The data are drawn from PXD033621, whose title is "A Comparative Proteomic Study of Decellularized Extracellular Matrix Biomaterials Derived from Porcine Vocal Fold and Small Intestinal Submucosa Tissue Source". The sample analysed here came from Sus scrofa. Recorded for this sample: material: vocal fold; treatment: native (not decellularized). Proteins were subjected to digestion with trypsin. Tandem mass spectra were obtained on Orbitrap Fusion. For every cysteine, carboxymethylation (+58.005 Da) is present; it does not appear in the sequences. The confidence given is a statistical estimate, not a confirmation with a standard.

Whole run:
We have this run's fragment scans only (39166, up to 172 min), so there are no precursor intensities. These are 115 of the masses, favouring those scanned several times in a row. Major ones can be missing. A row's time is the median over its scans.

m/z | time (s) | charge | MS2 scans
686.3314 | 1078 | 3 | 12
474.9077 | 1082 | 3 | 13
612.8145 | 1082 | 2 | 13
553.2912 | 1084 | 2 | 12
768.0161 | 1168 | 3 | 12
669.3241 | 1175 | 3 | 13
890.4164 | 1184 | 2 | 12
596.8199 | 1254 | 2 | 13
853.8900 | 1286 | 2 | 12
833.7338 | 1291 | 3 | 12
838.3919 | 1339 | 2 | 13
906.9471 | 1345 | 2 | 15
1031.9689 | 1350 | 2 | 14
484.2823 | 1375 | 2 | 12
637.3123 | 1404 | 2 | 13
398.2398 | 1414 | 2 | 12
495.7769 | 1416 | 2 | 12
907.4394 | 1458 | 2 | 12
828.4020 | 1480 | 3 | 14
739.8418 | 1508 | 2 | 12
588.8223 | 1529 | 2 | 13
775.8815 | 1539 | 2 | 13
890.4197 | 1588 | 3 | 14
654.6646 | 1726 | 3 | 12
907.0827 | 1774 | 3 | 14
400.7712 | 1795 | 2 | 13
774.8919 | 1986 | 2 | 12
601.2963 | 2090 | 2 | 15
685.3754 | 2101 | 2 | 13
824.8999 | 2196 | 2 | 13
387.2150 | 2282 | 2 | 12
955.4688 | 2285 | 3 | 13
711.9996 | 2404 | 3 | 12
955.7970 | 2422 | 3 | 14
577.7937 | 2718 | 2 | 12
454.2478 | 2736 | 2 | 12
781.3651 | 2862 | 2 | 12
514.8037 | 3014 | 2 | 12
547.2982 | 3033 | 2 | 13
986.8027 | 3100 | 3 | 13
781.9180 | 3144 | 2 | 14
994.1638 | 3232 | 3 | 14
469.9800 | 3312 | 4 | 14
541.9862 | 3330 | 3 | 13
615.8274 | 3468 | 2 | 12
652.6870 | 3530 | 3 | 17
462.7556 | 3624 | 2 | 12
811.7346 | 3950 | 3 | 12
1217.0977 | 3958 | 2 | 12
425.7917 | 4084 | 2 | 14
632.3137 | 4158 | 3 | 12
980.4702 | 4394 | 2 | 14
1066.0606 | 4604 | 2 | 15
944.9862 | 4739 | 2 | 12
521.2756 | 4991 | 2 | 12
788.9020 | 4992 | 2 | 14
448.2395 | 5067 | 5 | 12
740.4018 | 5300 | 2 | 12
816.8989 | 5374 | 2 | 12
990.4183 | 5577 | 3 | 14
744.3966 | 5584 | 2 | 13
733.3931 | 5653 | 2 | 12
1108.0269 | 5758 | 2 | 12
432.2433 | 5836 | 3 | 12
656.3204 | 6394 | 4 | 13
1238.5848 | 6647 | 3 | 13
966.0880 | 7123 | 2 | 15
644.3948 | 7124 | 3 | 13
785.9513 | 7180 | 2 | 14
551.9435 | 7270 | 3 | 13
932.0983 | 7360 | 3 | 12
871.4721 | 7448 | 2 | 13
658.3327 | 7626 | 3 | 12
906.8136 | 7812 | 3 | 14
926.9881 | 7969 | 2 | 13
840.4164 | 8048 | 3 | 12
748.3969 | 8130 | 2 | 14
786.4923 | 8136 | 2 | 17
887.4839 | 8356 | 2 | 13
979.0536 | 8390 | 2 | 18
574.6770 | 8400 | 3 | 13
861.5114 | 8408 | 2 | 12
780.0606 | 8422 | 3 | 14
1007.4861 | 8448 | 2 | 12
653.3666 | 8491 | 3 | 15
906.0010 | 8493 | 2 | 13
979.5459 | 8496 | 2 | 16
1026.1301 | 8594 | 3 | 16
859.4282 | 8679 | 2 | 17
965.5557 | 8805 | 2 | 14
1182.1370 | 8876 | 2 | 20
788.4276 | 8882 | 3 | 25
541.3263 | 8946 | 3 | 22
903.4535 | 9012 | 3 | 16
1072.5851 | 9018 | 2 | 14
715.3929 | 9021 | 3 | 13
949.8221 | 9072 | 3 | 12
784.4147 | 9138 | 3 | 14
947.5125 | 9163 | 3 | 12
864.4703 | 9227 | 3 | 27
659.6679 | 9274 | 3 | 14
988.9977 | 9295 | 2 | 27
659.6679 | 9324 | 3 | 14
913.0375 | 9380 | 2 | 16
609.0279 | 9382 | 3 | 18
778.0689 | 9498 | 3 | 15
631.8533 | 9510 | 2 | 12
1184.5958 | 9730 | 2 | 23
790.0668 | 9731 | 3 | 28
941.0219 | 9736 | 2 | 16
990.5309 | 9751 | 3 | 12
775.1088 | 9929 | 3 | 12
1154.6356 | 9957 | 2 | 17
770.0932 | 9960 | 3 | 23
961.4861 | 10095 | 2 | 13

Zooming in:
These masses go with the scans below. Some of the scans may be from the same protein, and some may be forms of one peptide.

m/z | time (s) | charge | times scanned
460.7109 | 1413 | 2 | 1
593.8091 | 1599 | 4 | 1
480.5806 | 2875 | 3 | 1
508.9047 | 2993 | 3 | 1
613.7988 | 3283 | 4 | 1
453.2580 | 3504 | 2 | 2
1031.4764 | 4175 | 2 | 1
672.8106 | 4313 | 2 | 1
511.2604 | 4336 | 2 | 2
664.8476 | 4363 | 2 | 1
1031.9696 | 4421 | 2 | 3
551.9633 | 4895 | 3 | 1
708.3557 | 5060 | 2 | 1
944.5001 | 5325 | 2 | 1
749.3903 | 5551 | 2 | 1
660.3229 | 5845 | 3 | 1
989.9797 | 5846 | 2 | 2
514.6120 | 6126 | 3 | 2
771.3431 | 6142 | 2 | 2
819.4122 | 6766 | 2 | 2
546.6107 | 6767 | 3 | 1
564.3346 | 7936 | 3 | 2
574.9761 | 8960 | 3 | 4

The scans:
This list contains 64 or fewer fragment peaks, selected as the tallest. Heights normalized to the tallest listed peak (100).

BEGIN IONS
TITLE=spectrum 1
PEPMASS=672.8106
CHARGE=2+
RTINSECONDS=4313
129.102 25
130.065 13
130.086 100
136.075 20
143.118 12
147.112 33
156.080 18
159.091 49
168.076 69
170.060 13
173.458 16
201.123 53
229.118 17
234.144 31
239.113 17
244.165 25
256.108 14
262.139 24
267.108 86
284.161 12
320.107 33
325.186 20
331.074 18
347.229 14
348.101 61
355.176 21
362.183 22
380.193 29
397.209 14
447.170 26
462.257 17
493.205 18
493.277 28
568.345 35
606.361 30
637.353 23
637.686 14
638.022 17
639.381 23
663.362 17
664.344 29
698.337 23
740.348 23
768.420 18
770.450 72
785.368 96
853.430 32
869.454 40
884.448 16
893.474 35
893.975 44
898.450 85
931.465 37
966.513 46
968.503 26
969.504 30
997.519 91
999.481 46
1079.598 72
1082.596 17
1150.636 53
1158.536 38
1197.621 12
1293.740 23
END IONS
Ions assigned:
y1-H2O	129.102
y1-NH3	130.086
immonium Y	136.075
y1	147.112
immonium W	159.091
y2	234.144
a2	320.107
b2	348.101
y3	397.209
b3	447.170
y6	698.337
y7	785.368
y8	898.450
y9	997.519
y10	1158.536
Putative peptide: WCVISTAEYSK
Estimated confidence: 0.99
Not ruled out: -

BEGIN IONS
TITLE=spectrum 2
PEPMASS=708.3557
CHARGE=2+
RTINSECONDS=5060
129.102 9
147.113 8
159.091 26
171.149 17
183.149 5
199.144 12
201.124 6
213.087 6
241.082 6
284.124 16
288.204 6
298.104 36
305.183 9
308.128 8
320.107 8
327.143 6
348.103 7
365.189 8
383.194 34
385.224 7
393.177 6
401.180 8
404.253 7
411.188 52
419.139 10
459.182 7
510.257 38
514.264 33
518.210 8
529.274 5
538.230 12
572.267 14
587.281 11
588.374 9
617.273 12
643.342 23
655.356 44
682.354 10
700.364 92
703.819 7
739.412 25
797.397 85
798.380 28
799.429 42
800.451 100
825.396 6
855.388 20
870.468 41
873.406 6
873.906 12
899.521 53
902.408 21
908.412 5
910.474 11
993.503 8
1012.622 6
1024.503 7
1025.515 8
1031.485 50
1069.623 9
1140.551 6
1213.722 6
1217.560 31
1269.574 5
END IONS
Ions assigned:
immonium W	159.091
a2	171.149
b2	199.144
internal GPE	284.124
y2	288.204
internal VGPE	383.194
b3	385.224
internal WCA	419.139
internal VWCA	518.210
b5	617.273
y5	643.342
y6-H2O	682.354
y6	700.364
y7	799.429
y8	870.468
y9	1031.485
y10	1217.560
Putative peptide: VVWCAVGPEELR
Estimated confidence: 0.99
Not ruled out: -

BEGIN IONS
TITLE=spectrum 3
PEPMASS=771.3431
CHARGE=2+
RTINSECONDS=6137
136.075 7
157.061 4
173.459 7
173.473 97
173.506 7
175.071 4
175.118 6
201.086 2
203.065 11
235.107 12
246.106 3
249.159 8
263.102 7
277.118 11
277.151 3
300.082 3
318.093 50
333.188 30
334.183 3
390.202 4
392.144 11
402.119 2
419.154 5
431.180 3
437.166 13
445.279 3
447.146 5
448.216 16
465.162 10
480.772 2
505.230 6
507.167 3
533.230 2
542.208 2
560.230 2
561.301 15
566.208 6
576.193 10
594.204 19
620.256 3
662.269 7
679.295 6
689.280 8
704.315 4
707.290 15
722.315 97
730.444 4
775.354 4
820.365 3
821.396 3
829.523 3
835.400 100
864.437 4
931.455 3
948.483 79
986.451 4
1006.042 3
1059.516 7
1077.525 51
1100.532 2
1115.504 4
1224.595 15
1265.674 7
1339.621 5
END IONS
Ions assigned:
a2	175.071
y1	175.118
b2	203.065
internal DF-CO	235.107
internal DF	263.102
internal FE	277.118
b3-H2O	300.082
b3	318.093
y3	333.188
internal FEL	390.202
internal DFE	392.144
a4	437.166
y4	448.216
b4	465.162
internal DFEL	505.230
y5	561.301
a5	566.208
b5-H2O	576.193
b5	594.204
a6	679.295
b6-H2O	689.280
b6	707.290
y6	722.315
b7	820.365
y7	835.400
y8-NH3	931.455
y8	948.483
y9-H2O	1059.516
y9	1077.525
y10	1224.595
y11	1339.621
Putative peptide: SDDFELLCLDGTR
Estimated confidence: 0.99
Not ruled out: -

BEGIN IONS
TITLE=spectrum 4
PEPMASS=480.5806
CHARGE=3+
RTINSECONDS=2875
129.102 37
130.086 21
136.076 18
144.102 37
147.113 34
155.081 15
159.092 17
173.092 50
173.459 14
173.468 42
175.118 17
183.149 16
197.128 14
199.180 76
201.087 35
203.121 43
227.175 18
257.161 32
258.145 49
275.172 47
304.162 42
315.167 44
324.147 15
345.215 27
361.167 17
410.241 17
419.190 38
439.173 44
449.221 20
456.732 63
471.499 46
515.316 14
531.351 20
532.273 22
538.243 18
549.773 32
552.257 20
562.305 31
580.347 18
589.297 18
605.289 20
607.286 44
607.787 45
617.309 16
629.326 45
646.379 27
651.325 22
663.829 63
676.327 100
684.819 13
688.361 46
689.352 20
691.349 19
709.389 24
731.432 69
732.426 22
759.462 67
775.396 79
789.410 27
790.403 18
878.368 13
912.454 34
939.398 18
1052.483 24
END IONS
Ions assigned:
y1-H2O	129.102
y1-NH3	130.086
y1	147.113
immonium W	159.092
a2	199.180
b2	227.175
y2-H2O	257.161
y2-NH3	258.145
y2	275.172
internal DWH	439.173
y8++	456.732
internal DWHV	538.243
y9++	549.773
internal LDWH	552.257
y5	605.289
y10++	607.286
y10++ M+1	607.787
y11++	663.829
y6	676.327
y7	775.396
y8	912.454
Putative peptide: ILDWHVANTDQK
Estimated confidence: 0.99
Not ruled out: -

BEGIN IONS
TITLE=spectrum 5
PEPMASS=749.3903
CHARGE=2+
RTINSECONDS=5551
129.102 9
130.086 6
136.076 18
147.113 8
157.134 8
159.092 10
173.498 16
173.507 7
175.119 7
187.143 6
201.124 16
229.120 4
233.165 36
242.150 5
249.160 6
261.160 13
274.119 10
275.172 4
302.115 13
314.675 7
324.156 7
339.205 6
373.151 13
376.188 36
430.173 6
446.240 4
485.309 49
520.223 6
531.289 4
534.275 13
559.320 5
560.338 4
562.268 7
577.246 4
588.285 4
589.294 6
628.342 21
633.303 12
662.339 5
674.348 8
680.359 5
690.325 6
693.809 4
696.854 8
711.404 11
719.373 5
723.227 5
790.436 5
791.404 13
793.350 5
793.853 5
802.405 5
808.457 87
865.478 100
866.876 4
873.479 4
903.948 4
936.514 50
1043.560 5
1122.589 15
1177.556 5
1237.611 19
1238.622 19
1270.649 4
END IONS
Ions assigned:
y1-H2O	129.102
y1-NH3	130.086
y1	147.113
immonium W	159.092
internal LD-CO	201.124
internal LD	229.120
a2	233.165
internal LQ	242.150
b2	261.160
internal DW-CO	274.119
y2	275.172
internal DW	302.115
internal PPE	324.156
internal PLQ	339.205
internal DWA	373.151
b3	376.188
internal DWAG	430.173
y4	485.309
a4	534.275
b4	562.268
b5	633.303
b6	690.325
y6	711.404
y7	808.457
y8	865.478
y9	936.514
y10	1122.589
y11	1237.611
y11 M+1	1238.622
Putative peptide: FLDWAGPPEPLQK
Estimated confidence: 0.99
Not ruled out: -

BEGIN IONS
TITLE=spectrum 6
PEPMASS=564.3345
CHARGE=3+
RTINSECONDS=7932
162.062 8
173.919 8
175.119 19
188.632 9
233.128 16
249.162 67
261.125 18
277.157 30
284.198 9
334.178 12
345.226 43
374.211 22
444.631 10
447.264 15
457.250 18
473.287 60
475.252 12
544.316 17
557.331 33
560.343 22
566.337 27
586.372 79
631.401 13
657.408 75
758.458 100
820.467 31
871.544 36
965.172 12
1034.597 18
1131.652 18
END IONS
Ions assigned:
y1	175.119
internal PY-CO	233.128
a2	249.162
internal PY	261.125
b2	277.157
internal LGL	284.198
internal YLG	334.178
y3	345.226
internal LPY	374.211
b4	447.264
y4	473.287
y10-H2O++	557.331
b5	560.343
y10++	566.337
y5	586.372
b6	657.408
y7	758.458
b7	820.467
y8	871.544
b9	1034.597
y10	1131.652
Putative peptide: LYLGLPYLTAIQGLR
Estimated confidence: 0.99
Not ruled out: -

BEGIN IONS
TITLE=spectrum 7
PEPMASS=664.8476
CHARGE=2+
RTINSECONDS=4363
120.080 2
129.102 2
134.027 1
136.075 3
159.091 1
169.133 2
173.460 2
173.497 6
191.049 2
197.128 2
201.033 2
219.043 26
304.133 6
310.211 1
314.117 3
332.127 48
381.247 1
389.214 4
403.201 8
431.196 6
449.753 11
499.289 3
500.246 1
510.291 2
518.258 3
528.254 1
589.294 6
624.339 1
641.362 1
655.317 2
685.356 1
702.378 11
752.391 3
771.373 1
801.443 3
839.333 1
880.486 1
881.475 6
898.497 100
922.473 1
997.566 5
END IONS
Ions assigned:
y1-H2O	129.102
a1	134.027
internal VP-CO	169.133
a2	191.049
internal VP	197.128
b2-H2O	201.033
b2	219.043
a3	304.133
internal LVP	310.211
b3-H2O	314.117
b3	332.127
internal PVLA	381.247
y3	389.214
a4	403.201
b4	431.196
y8++	449.753
y9++	499.289
y4-H2O	500.246
internal PVLAE	510.291
y4	518.258
y5	589.294
internal PVLAEN	624.339
y6-NH3	685.356
y6	702.378
y7	801.443
y8-H2O	880.486
y8-NH3	881.475
y8	898.497
b9-H2O	922.473
y9	997.566
Putative peptide: CGLVPVLAENQK
Estimated confidence: 0.99
Not ruled out: -

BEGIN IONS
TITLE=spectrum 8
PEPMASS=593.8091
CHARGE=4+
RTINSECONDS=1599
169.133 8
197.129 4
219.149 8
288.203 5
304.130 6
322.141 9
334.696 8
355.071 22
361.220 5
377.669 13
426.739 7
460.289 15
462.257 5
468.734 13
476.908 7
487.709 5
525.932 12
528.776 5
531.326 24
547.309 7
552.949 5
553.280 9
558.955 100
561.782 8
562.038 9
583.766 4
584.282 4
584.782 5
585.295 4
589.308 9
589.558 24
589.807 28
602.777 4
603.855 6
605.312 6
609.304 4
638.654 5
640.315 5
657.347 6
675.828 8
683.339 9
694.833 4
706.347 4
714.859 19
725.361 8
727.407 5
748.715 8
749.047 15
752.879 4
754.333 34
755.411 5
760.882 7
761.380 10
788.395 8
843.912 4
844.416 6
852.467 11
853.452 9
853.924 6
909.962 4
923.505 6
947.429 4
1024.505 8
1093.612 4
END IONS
Ions assigned:
y6++	334.696
y3	361.220
y8++	426.739
y4	460.289
y9++	462.257
y5	531.326
y11++	547.309
y21++++	561.782
y21++++ M+1	562.038
b10++	583.766
precursor-H2O++++	589.308
precursor-NH3++++	589.558
precursor-NH3++++ M+1	589.807
y12++	603.855
b11++	640.315
b12++	675.828
y19+++	683.339
b13++	725.361
y21+++	748.715
y21+++ M+1	749.047
y7	755.411
b14++	760.882
b14++ M+1	761.380
b16-H2O++	843.912
b16-NH3++	844.416
y8	852.467
y9	923.505
y19++	1024.505
y11	1093.612
Putative peptide: KPVTEAQNCHLAVAPSHAVVSR
Estimated confidence: 0.99
Not ruled out: -

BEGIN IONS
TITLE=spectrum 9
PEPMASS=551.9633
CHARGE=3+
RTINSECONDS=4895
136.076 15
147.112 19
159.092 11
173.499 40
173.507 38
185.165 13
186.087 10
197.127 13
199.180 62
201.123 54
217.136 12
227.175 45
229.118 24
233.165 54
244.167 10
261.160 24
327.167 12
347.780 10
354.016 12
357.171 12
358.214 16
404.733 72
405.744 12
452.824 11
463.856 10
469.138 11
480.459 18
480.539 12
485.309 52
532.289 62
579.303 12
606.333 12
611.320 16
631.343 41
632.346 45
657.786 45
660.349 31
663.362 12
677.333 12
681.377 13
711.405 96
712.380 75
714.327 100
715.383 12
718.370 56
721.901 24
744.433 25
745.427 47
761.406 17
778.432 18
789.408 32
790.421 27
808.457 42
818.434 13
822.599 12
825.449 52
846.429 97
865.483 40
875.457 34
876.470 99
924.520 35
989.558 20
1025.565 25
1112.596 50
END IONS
Relative to scan 5, this peptide measures about 156.10 Da heavier. Shared peaks include that scan's y1, y4, y6, y7 and y8. Shifted by that mass: that scan's b3 to 532.289 (b4 here), b4 to 718.370 (b5 here), b5 to 789.408 (b6 here), b6 to 846.429 (b7 here).
Ions assigned:
y1	147.112
immonium W	159.092
y7++	404.733
y4	485.309
b4	532.289
y6	711.405
b5	718.370
a6	761.406
b6	789.408
y7	808.457
a7	818.434
b7	846.429
y8	865.483
Putative peptide: RFLDWAGPPEPLQK
Estimated confidence: 0.99
Not ruled out: -

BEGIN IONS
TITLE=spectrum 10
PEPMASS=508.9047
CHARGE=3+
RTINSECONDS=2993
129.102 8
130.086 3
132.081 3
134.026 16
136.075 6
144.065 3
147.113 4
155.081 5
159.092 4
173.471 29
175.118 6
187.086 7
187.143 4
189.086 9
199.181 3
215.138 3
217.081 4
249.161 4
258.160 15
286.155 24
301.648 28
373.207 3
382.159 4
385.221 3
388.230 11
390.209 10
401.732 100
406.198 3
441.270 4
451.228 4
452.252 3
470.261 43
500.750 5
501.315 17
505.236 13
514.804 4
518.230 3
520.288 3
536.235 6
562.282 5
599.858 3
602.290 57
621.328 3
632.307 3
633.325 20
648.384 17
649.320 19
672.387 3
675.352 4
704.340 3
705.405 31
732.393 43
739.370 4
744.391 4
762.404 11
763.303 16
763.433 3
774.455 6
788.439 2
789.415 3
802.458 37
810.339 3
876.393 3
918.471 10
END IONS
Ions assigned:
immonium Y	136.075
y1	175.118
y2-H2O	258.160
y5++	301.648
y6++	382.159
y3	390.209
internal YEL	406.198
y4	505.236
b4	536.235
y5	602.290
a5	621.328
b5	649.320
b6-H2O	744.391
b6	762.404
y6	763.303
y7	876.393
Putative peptide: DKYELLCPDNTR
Estimated confidence: 0.99
Not ruled out: -
Apparently also in the isolation window: DTPGFIVNR, charge 2, m/z 509.77; its peaks: b2 217.081, y3 388.230, y4 501.315, y5 648.384, y6 705.405, y7 802.458

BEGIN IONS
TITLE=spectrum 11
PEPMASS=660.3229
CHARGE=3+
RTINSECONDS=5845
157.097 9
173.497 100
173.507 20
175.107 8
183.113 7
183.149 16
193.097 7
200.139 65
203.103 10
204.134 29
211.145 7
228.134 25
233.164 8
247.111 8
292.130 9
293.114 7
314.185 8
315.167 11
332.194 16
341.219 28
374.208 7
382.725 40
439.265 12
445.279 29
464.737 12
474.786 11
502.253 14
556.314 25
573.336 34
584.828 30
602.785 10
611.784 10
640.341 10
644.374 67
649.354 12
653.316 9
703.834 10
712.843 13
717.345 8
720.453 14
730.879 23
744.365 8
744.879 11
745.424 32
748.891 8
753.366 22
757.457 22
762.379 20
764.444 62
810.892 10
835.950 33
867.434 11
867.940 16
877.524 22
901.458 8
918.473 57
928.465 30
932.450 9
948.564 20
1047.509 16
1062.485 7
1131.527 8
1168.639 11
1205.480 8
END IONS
Ions assigned:
a2	200.139
y2	204.134
b2	228.134
y3-H2O	314.185
y3-NH3	315.167
y3	332.194
b3	341.219
y4	445.279
y5-NH3	556.314
y5	573.336
y6	644.374
y7	757.457
y8	918.473
b8	932.450
y9	1047.509
y10-NH3	1131.527
b10-NH3	1205.480
Putative peptide: NLLFNDNTECLAQLQGK
Estimated confidence: 0.99
Not ruled out: -

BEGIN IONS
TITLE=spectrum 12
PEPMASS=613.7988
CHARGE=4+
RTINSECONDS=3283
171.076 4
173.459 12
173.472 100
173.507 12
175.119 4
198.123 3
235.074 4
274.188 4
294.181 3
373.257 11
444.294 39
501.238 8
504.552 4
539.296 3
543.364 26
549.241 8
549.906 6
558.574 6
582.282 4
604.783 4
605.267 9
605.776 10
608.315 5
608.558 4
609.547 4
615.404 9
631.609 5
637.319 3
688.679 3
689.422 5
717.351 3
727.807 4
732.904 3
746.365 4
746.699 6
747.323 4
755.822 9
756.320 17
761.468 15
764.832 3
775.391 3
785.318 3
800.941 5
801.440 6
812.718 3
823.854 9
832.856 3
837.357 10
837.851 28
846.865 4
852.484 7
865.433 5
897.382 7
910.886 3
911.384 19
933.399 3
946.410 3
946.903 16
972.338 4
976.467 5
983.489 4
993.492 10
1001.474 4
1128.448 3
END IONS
Ions assigned:
y1	175.119
y2	274.188
y3	373.257
y4	444.294
y5	543.364
precursor-NH3++++	609.547
y19+++	717.351
b13-NH3++	727.807
y20+++	746.365
y20+++ M+1	746.699
b14-H2O++	755.822
b14-NH3++	756.320
y7	761.468
b14++	764.832
y14++	800.941
y14++ M+1	801.440
b15-H2O++	837.357
b15-NH3++	837.851
b16-H2O++	910.886
b16-NH3++	911.384
b17-H2O++	946.410
b17-NH3++	946.903
b9-NH3	972.338
b10-NH3	1128.448
Putative peptide: QSSSSDCVHRPTQGYFAVAVVR
Estimated confidence: 0.90
Not ruled out: -

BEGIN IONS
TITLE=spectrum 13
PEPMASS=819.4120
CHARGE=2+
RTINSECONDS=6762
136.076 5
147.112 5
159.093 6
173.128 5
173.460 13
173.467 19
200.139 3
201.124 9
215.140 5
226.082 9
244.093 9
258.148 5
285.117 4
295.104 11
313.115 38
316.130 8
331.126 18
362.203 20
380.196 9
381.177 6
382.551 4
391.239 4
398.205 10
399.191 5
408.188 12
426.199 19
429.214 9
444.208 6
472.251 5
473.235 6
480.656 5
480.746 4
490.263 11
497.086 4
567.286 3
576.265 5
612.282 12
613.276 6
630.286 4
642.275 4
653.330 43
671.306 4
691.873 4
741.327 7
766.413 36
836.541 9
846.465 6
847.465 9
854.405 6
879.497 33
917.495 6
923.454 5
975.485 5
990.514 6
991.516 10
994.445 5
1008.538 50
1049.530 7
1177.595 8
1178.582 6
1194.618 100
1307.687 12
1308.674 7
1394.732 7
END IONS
Ions assigned:
immonium Y	136.076
y1	147.112
immonium W	159.093
internal SI-CO	173.128
internal SI	201.124
b2-H2O	226.082
b2	244.093
y2-NH3	258.148
b3-H2O	313.115
internal WE	316.130
b3	331.126
y3	362.203
b4-H2O	426.199
internal IWE	429.214
b4	444.208
y4-H2O	472.251
y4-NH3	473.235
y4	490.263
b5-H2O	612.282
b5	630.286
y5	653.330
b6-H2O	741.327
y6	766.413
b7-H2O	854.405
y7	879.497
y8-H2O	990.514
y8-NH3	991.516
y8	1008.538
y9-NH3	1177.595
y9	1194.618
y10	1307.687
y11	1394.732
Putative peptide: ENSIWELLYQSQK
Estimated confidence: 0.99
Not ruled out: -

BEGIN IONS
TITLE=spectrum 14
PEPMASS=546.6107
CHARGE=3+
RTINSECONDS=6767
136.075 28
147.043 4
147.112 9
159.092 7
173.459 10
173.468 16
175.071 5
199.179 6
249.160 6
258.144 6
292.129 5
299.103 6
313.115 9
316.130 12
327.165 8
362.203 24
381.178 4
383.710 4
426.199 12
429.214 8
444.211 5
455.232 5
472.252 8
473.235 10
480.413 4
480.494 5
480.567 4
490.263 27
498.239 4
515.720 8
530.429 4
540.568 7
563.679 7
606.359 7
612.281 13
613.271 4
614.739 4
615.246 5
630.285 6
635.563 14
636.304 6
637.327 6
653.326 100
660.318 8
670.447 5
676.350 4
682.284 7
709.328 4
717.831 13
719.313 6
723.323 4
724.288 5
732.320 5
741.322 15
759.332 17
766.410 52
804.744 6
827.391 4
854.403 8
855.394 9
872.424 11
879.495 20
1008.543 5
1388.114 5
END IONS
Same neutral mass as scan 13, in a different charge state and at about the same time. Shared peaks include that scan's b5, y1, y3, y4, y5, y6, y7 and y8.
Ions assigned:
immonium Y	136.075
y1	147.112
immonium W	159.092
y2-NH3	258.144
internal YQ	292.129
b3-H2O	313.115
internal WE	316.130
y5++	327.165
y3	362.203
y6++	383.710
b4-H2O	426.199
internal IWE	429.214
b4	444.211
y4-H2O	472.252
y4-NH3	473.235
y4	490.263
b5-H2O	612.281
b5-NH3	613.271
b5	630.285
y5-NH3	636.304
y5	653.326
b6-H2O	741.322
b6	759.332
y6	766.410
b7-H2O	854.403
b7-NH3	855.394
b7	872.424
y7	879.495
y8	1008.543
Putative peptide: ENSIWELLYQSQK
Estimated confidence: 0.99
Not ruled out: -

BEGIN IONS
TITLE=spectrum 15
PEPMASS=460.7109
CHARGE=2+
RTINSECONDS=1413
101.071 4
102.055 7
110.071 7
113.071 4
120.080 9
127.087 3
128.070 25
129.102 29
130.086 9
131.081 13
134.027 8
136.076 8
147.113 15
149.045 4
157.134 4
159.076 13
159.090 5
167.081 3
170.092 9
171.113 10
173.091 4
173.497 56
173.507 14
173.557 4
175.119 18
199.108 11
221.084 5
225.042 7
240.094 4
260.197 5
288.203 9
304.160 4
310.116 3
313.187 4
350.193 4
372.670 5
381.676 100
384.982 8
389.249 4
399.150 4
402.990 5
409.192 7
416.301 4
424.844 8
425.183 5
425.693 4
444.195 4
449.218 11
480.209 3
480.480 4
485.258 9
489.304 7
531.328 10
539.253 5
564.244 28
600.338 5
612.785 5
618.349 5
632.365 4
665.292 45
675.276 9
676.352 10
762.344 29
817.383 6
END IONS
Ions assigned:
a2	131.081
b2	159.076
y1	175.119
y2	288.203
y6-H2O++	372.670
y6++	381.676
y3	449.218
y4	564.244
y5	665.292
y6	762.344
Putative peptide: ASPTDCIR
Estimated confidence: 0.99
Not ruled out: -

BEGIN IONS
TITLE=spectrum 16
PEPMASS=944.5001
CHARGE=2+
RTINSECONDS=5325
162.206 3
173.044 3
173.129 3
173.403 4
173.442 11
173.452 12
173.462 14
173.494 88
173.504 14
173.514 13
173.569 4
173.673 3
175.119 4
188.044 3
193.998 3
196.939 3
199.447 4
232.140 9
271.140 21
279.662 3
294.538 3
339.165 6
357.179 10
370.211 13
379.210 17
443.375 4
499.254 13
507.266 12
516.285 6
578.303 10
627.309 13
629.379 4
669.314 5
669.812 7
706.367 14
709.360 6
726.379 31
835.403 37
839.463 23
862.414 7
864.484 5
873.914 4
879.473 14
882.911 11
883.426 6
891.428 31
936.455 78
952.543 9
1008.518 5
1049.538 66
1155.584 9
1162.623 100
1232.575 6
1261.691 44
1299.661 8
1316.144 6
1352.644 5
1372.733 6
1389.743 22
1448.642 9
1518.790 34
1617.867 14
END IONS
Ions assigned:
y1	175.119
y2	232.140
b3	271.140
internal QVE-H2O	339.165
internal QVE	357.179
b4	370.211
y3	379.210
b5	499.254
y4	507.266
y5	578.303
b6	627.309
y6	706.367
b7-NH3	709.360
b7	726.379
y7	835.403
b8	839.463
y8	936.455
b9	952.543
y9	1049.538
y10	1162.623
y11	1261.691
y12-NH3	1372.733
y12	1389.743
y13	1518.790
y14	1617.867
Putative peptide: AAQVEQVLLTEQAQFGR
Estimated confidence: 0.99
Not ruled out: -

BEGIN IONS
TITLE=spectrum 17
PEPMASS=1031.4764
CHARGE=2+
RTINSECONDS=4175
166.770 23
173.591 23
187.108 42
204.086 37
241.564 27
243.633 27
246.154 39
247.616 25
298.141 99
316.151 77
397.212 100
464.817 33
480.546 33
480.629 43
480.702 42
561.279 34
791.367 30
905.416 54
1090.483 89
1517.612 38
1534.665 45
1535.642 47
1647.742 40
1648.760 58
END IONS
Ions assigned:
a2	187.108
y2	246.154
b3-H2O	298.141
b3	316.151
b4-H2O	397.212
y4	561.279
y6	791.367
y7	905.416
y9	1090.483
y13-NH3	1517.612
y13	1534.665
y14	1647.742
Putative peptide: DVTVLDNTNGQNTEEWAR
Estimated confidence: 0.90
Not ruled out: -

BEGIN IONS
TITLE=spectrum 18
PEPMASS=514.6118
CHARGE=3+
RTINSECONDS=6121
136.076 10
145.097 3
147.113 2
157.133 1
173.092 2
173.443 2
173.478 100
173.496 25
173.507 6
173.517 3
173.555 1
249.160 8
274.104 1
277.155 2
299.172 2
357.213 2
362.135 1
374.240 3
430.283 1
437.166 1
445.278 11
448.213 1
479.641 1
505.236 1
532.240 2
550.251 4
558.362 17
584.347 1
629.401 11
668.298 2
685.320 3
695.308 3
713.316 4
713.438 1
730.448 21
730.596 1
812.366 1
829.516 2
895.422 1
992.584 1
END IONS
Ions assigned:
immonium Y	136.076
y1	147.113
a2	249.160
internal GSE	274.104
b2	277.155
internal IAN	299.172
y3-NH3	357.213
y3	374.240
internal GSEY	437.166
y4	445.278
b5-H2O	532.240
b5	550.251
y5	558.362
y6	629.401
a6	685.320
b6-H2O	695.308
b6	713.316
y7	730.448
y8	829.516
b8-H2O	895.422
y9	992.584
Putative peptide: YLGSEYVTAIANLK
Estimated confidence: 0.99
Not ruled out: -

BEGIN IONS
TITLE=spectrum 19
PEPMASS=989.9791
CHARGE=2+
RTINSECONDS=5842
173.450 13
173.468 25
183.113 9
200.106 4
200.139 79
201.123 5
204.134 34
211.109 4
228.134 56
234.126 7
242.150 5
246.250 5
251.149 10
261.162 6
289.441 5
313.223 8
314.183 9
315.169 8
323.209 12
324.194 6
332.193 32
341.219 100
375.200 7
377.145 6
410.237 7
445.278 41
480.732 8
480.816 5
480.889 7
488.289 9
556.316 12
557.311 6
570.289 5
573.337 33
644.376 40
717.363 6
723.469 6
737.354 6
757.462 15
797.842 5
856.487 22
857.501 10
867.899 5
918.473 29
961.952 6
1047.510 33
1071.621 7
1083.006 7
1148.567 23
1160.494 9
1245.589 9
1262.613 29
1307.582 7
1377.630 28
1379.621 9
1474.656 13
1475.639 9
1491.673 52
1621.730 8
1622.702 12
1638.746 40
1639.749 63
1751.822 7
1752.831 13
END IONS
Same neutral mass as scan 11, at another charge and at about the same time. The peaks in common include that scan's y2, y3, y4, y5, y6, y7, y8 and y9.
Ions assigned:
a2	200.139
y2	204.134
b2-NH3	211.109
b2	228.134
internal QL	242.150
internal LF	261.162
a3	313.223
y3-H2O	314.183
y3-NH3	315.169
b3-H2O	323.209
b3-NH3	324.194
y3	332.193
b3	341.219
internal FND	377.145
y4	445.278
b4	488.289
y5-NH3	556.316
y5	573.337
y6	644.376
b6	717.363
y7	757.462
y15-NH3++	867.899
y8	918.473
y9	1047.510
y10	1148.567
y11-NH3	1245.589
y11	1262.613
y12	1377.630
y13-NH3	1474.656
y13	1491.673
y14-NH3	1621.730
y14	1638.746
y14 M+1	1639.749
y15	1751.822
y15 M+1	1752.831
Putative peptide: NLLFNDNTECLAQLQGK
Estimated confidence: 0.99
Not ruled out: -

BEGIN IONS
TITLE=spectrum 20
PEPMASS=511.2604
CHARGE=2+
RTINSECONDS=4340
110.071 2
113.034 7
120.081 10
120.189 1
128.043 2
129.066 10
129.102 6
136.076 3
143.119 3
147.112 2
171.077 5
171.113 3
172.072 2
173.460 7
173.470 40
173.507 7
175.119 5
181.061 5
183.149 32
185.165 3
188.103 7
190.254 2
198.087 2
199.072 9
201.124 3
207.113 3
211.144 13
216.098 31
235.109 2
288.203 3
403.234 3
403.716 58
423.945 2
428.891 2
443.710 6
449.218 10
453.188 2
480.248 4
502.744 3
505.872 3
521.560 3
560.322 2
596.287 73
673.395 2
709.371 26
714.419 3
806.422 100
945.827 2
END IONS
Ions assigned:
immonium F	120.081
y1	175.119
internal PI-CO	183.149
a2	188.103
b2-H2O	198.087
b2-NH3	199.072
internal PI	211.144
b2	216.098
y2	288.203
y6++	403.716
y3	449.218
precursor-NH3++	502.744
y4	596.287
y5	709.371
y6	806.422
Putative peptide: TNPIFCIR
Estimated confidence: 0.99
Not ruled out: -

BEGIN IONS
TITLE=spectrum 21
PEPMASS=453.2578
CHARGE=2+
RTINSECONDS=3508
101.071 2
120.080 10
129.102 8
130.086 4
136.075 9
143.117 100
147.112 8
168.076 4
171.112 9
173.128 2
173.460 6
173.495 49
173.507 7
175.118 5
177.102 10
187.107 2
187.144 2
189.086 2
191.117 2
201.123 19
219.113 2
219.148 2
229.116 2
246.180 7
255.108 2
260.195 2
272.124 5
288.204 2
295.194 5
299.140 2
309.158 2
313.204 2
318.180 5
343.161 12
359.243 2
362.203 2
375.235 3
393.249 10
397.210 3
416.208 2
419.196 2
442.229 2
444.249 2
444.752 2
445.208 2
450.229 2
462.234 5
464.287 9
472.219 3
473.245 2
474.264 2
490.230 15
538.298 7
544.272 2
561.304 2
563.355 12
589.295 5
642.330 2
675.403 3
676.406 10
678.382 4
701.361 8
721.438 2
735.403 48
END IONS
Ions assigned:
immonium F	120.080
y1-H2O	129.102
y1-NH3	130.086
a2	143.117
y1	147.112
b2	171.112
internal AF-CO	191.117
internal AF	219.113
y2	246.180
internal GDV	272.124
internal VAF	318.180
b4	343.161
y3	393.249
b5	442.229
precursor-H2O++	444.249
precursor-H2O++ M+1	444.752
y4	464.287
y5	563.355
b7-H2O	642.330
y6	678.382
y7	735.403
Putative peptide: GIGDVAFVK
Estimated confidence: 0.99
Not ruled out: -

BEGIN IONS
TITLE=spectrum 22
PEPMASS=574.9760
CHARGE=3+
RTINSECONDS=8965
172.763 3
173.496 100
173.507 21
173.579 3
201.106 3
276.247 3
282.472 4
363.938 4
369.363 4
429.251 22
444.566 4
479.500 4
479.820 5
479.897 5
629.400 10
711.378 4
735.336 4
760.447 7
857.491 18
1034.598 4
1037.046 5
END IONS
Ions assigned:
y8++	429.251
y6	629.400
b6-H2O	735.336
y7	760.447
y8	857.491
Putative peptide: IDFETFLPMLQAVAK
Estimated confidence: 0.60
Not ruled out: other, 0.40

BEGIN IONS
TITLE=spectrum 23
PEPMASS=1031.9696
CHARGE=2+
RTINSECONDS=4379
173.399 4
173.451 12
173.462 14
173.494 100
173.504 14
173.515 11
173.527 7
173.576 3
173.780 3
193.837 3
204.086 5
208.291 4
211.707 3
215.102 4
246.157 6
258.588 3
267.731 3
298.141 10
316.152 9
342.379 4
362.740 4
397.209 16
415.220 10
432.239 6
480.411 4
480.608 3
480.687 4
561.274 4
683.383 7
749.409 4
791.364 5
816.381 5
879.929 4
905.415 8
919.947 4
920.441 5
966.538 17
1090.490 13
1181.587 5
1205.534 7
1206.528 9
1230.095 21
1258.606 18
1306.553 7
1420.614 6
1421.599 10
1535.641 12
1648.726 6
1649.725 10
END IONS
Relative to scan 17, the neutral mass is about 0.99 Da heavier. Shared peaks include that scan's b3, y2, y4, y6, y7 and y9. Moved by the same mass: that scan's y13 to 1535.641, y14 to 1648.726.
Ions assigned:
b2	215.102
y2	246.157
b3-H2O	298.141
b3	316.152
b4-H2O	397.209
b4	415.220
y3	432.239
y4	561.274
y6	791.364
y7	905.415
y9	1090.490
y10	1205.534
y10 M+1	1206.528
y11	1306.553
y12	1420.614
y13	1535.641
y14	1648.726
y14 M+1	1649.725
Putative peptide: DVTVLDNTN(deam)GQNTEEWAR
Estimated confidence: 0.99
Not ruled out: -

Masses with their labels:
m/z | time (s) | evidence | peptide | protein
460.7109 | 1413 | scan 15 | ASPTDCIR | LTF
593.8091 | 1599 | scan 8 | KPVTEAQNCHLAVAPSHAVVSR | LTF
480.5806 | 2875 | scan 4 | ILDWHVANTDQK | TALDO1
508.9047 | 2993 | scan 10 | DKYELLCPDNTR | LTF
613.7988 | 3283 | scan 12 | QSSSSDCVHRPTQGYFAVAVVR | LTF
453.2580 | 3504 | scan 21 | GIGDVAFVK | LTF
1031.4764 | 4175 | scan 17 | DVTVLDNTNGQNTEEWAR | LTF
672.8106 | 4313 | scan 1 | WCVISTAEYSK | LTF
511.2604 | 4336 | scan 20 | TNPIFCIR | a variant or close relative of LTF
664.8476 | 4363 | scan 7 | CGLVPVLAENQK | LTF
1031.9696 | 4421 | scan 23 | DVTVLDNTN(deam)GQNTEEWAR | LTF
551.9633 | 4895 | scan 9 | RFLDWAGPPEPLQK | LTF
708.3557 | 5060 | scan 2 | VVWCAVGPEELR | LTF
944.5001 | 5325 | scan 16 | AAQVEQVLLTEQAQFGR | LTF
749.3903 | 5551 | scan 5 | FLDWAGPPEPLQK | LTF
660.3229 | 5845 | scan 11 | NLLFNDNTECLAQLQGK | a variant or close relative of LTF
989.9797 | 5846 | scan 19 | NLLFNDNTECLAQLQGK | a variant or close relative of LTF
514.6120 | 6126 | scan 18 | YLGSEYVTAIANLK | LTF
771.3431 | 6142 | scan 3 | SDDFELLCLDGTR | LTF
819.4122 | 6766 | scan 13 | ENSIWELLYQSQK | LTF
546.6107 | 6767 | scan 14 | ENSIWELLYQSQK | LTF
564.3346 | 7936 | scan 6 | LYLGLPYLTAIQGLR | LTF
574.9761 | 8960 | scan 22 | IDFETFLPMLQAVAK (uncertain) | a variant or close relative of MYL6, if the peptide is right

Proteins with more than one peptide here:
- Scans 1, 2, 3, 5, 6, 7, 8, 9, 10, 11, 12, 13, 14, 15, 16, 17, 18, 19, 20, 21 and 23: 18 peptides of Lactotransferrin (LTF, P14632) or of its close relatives.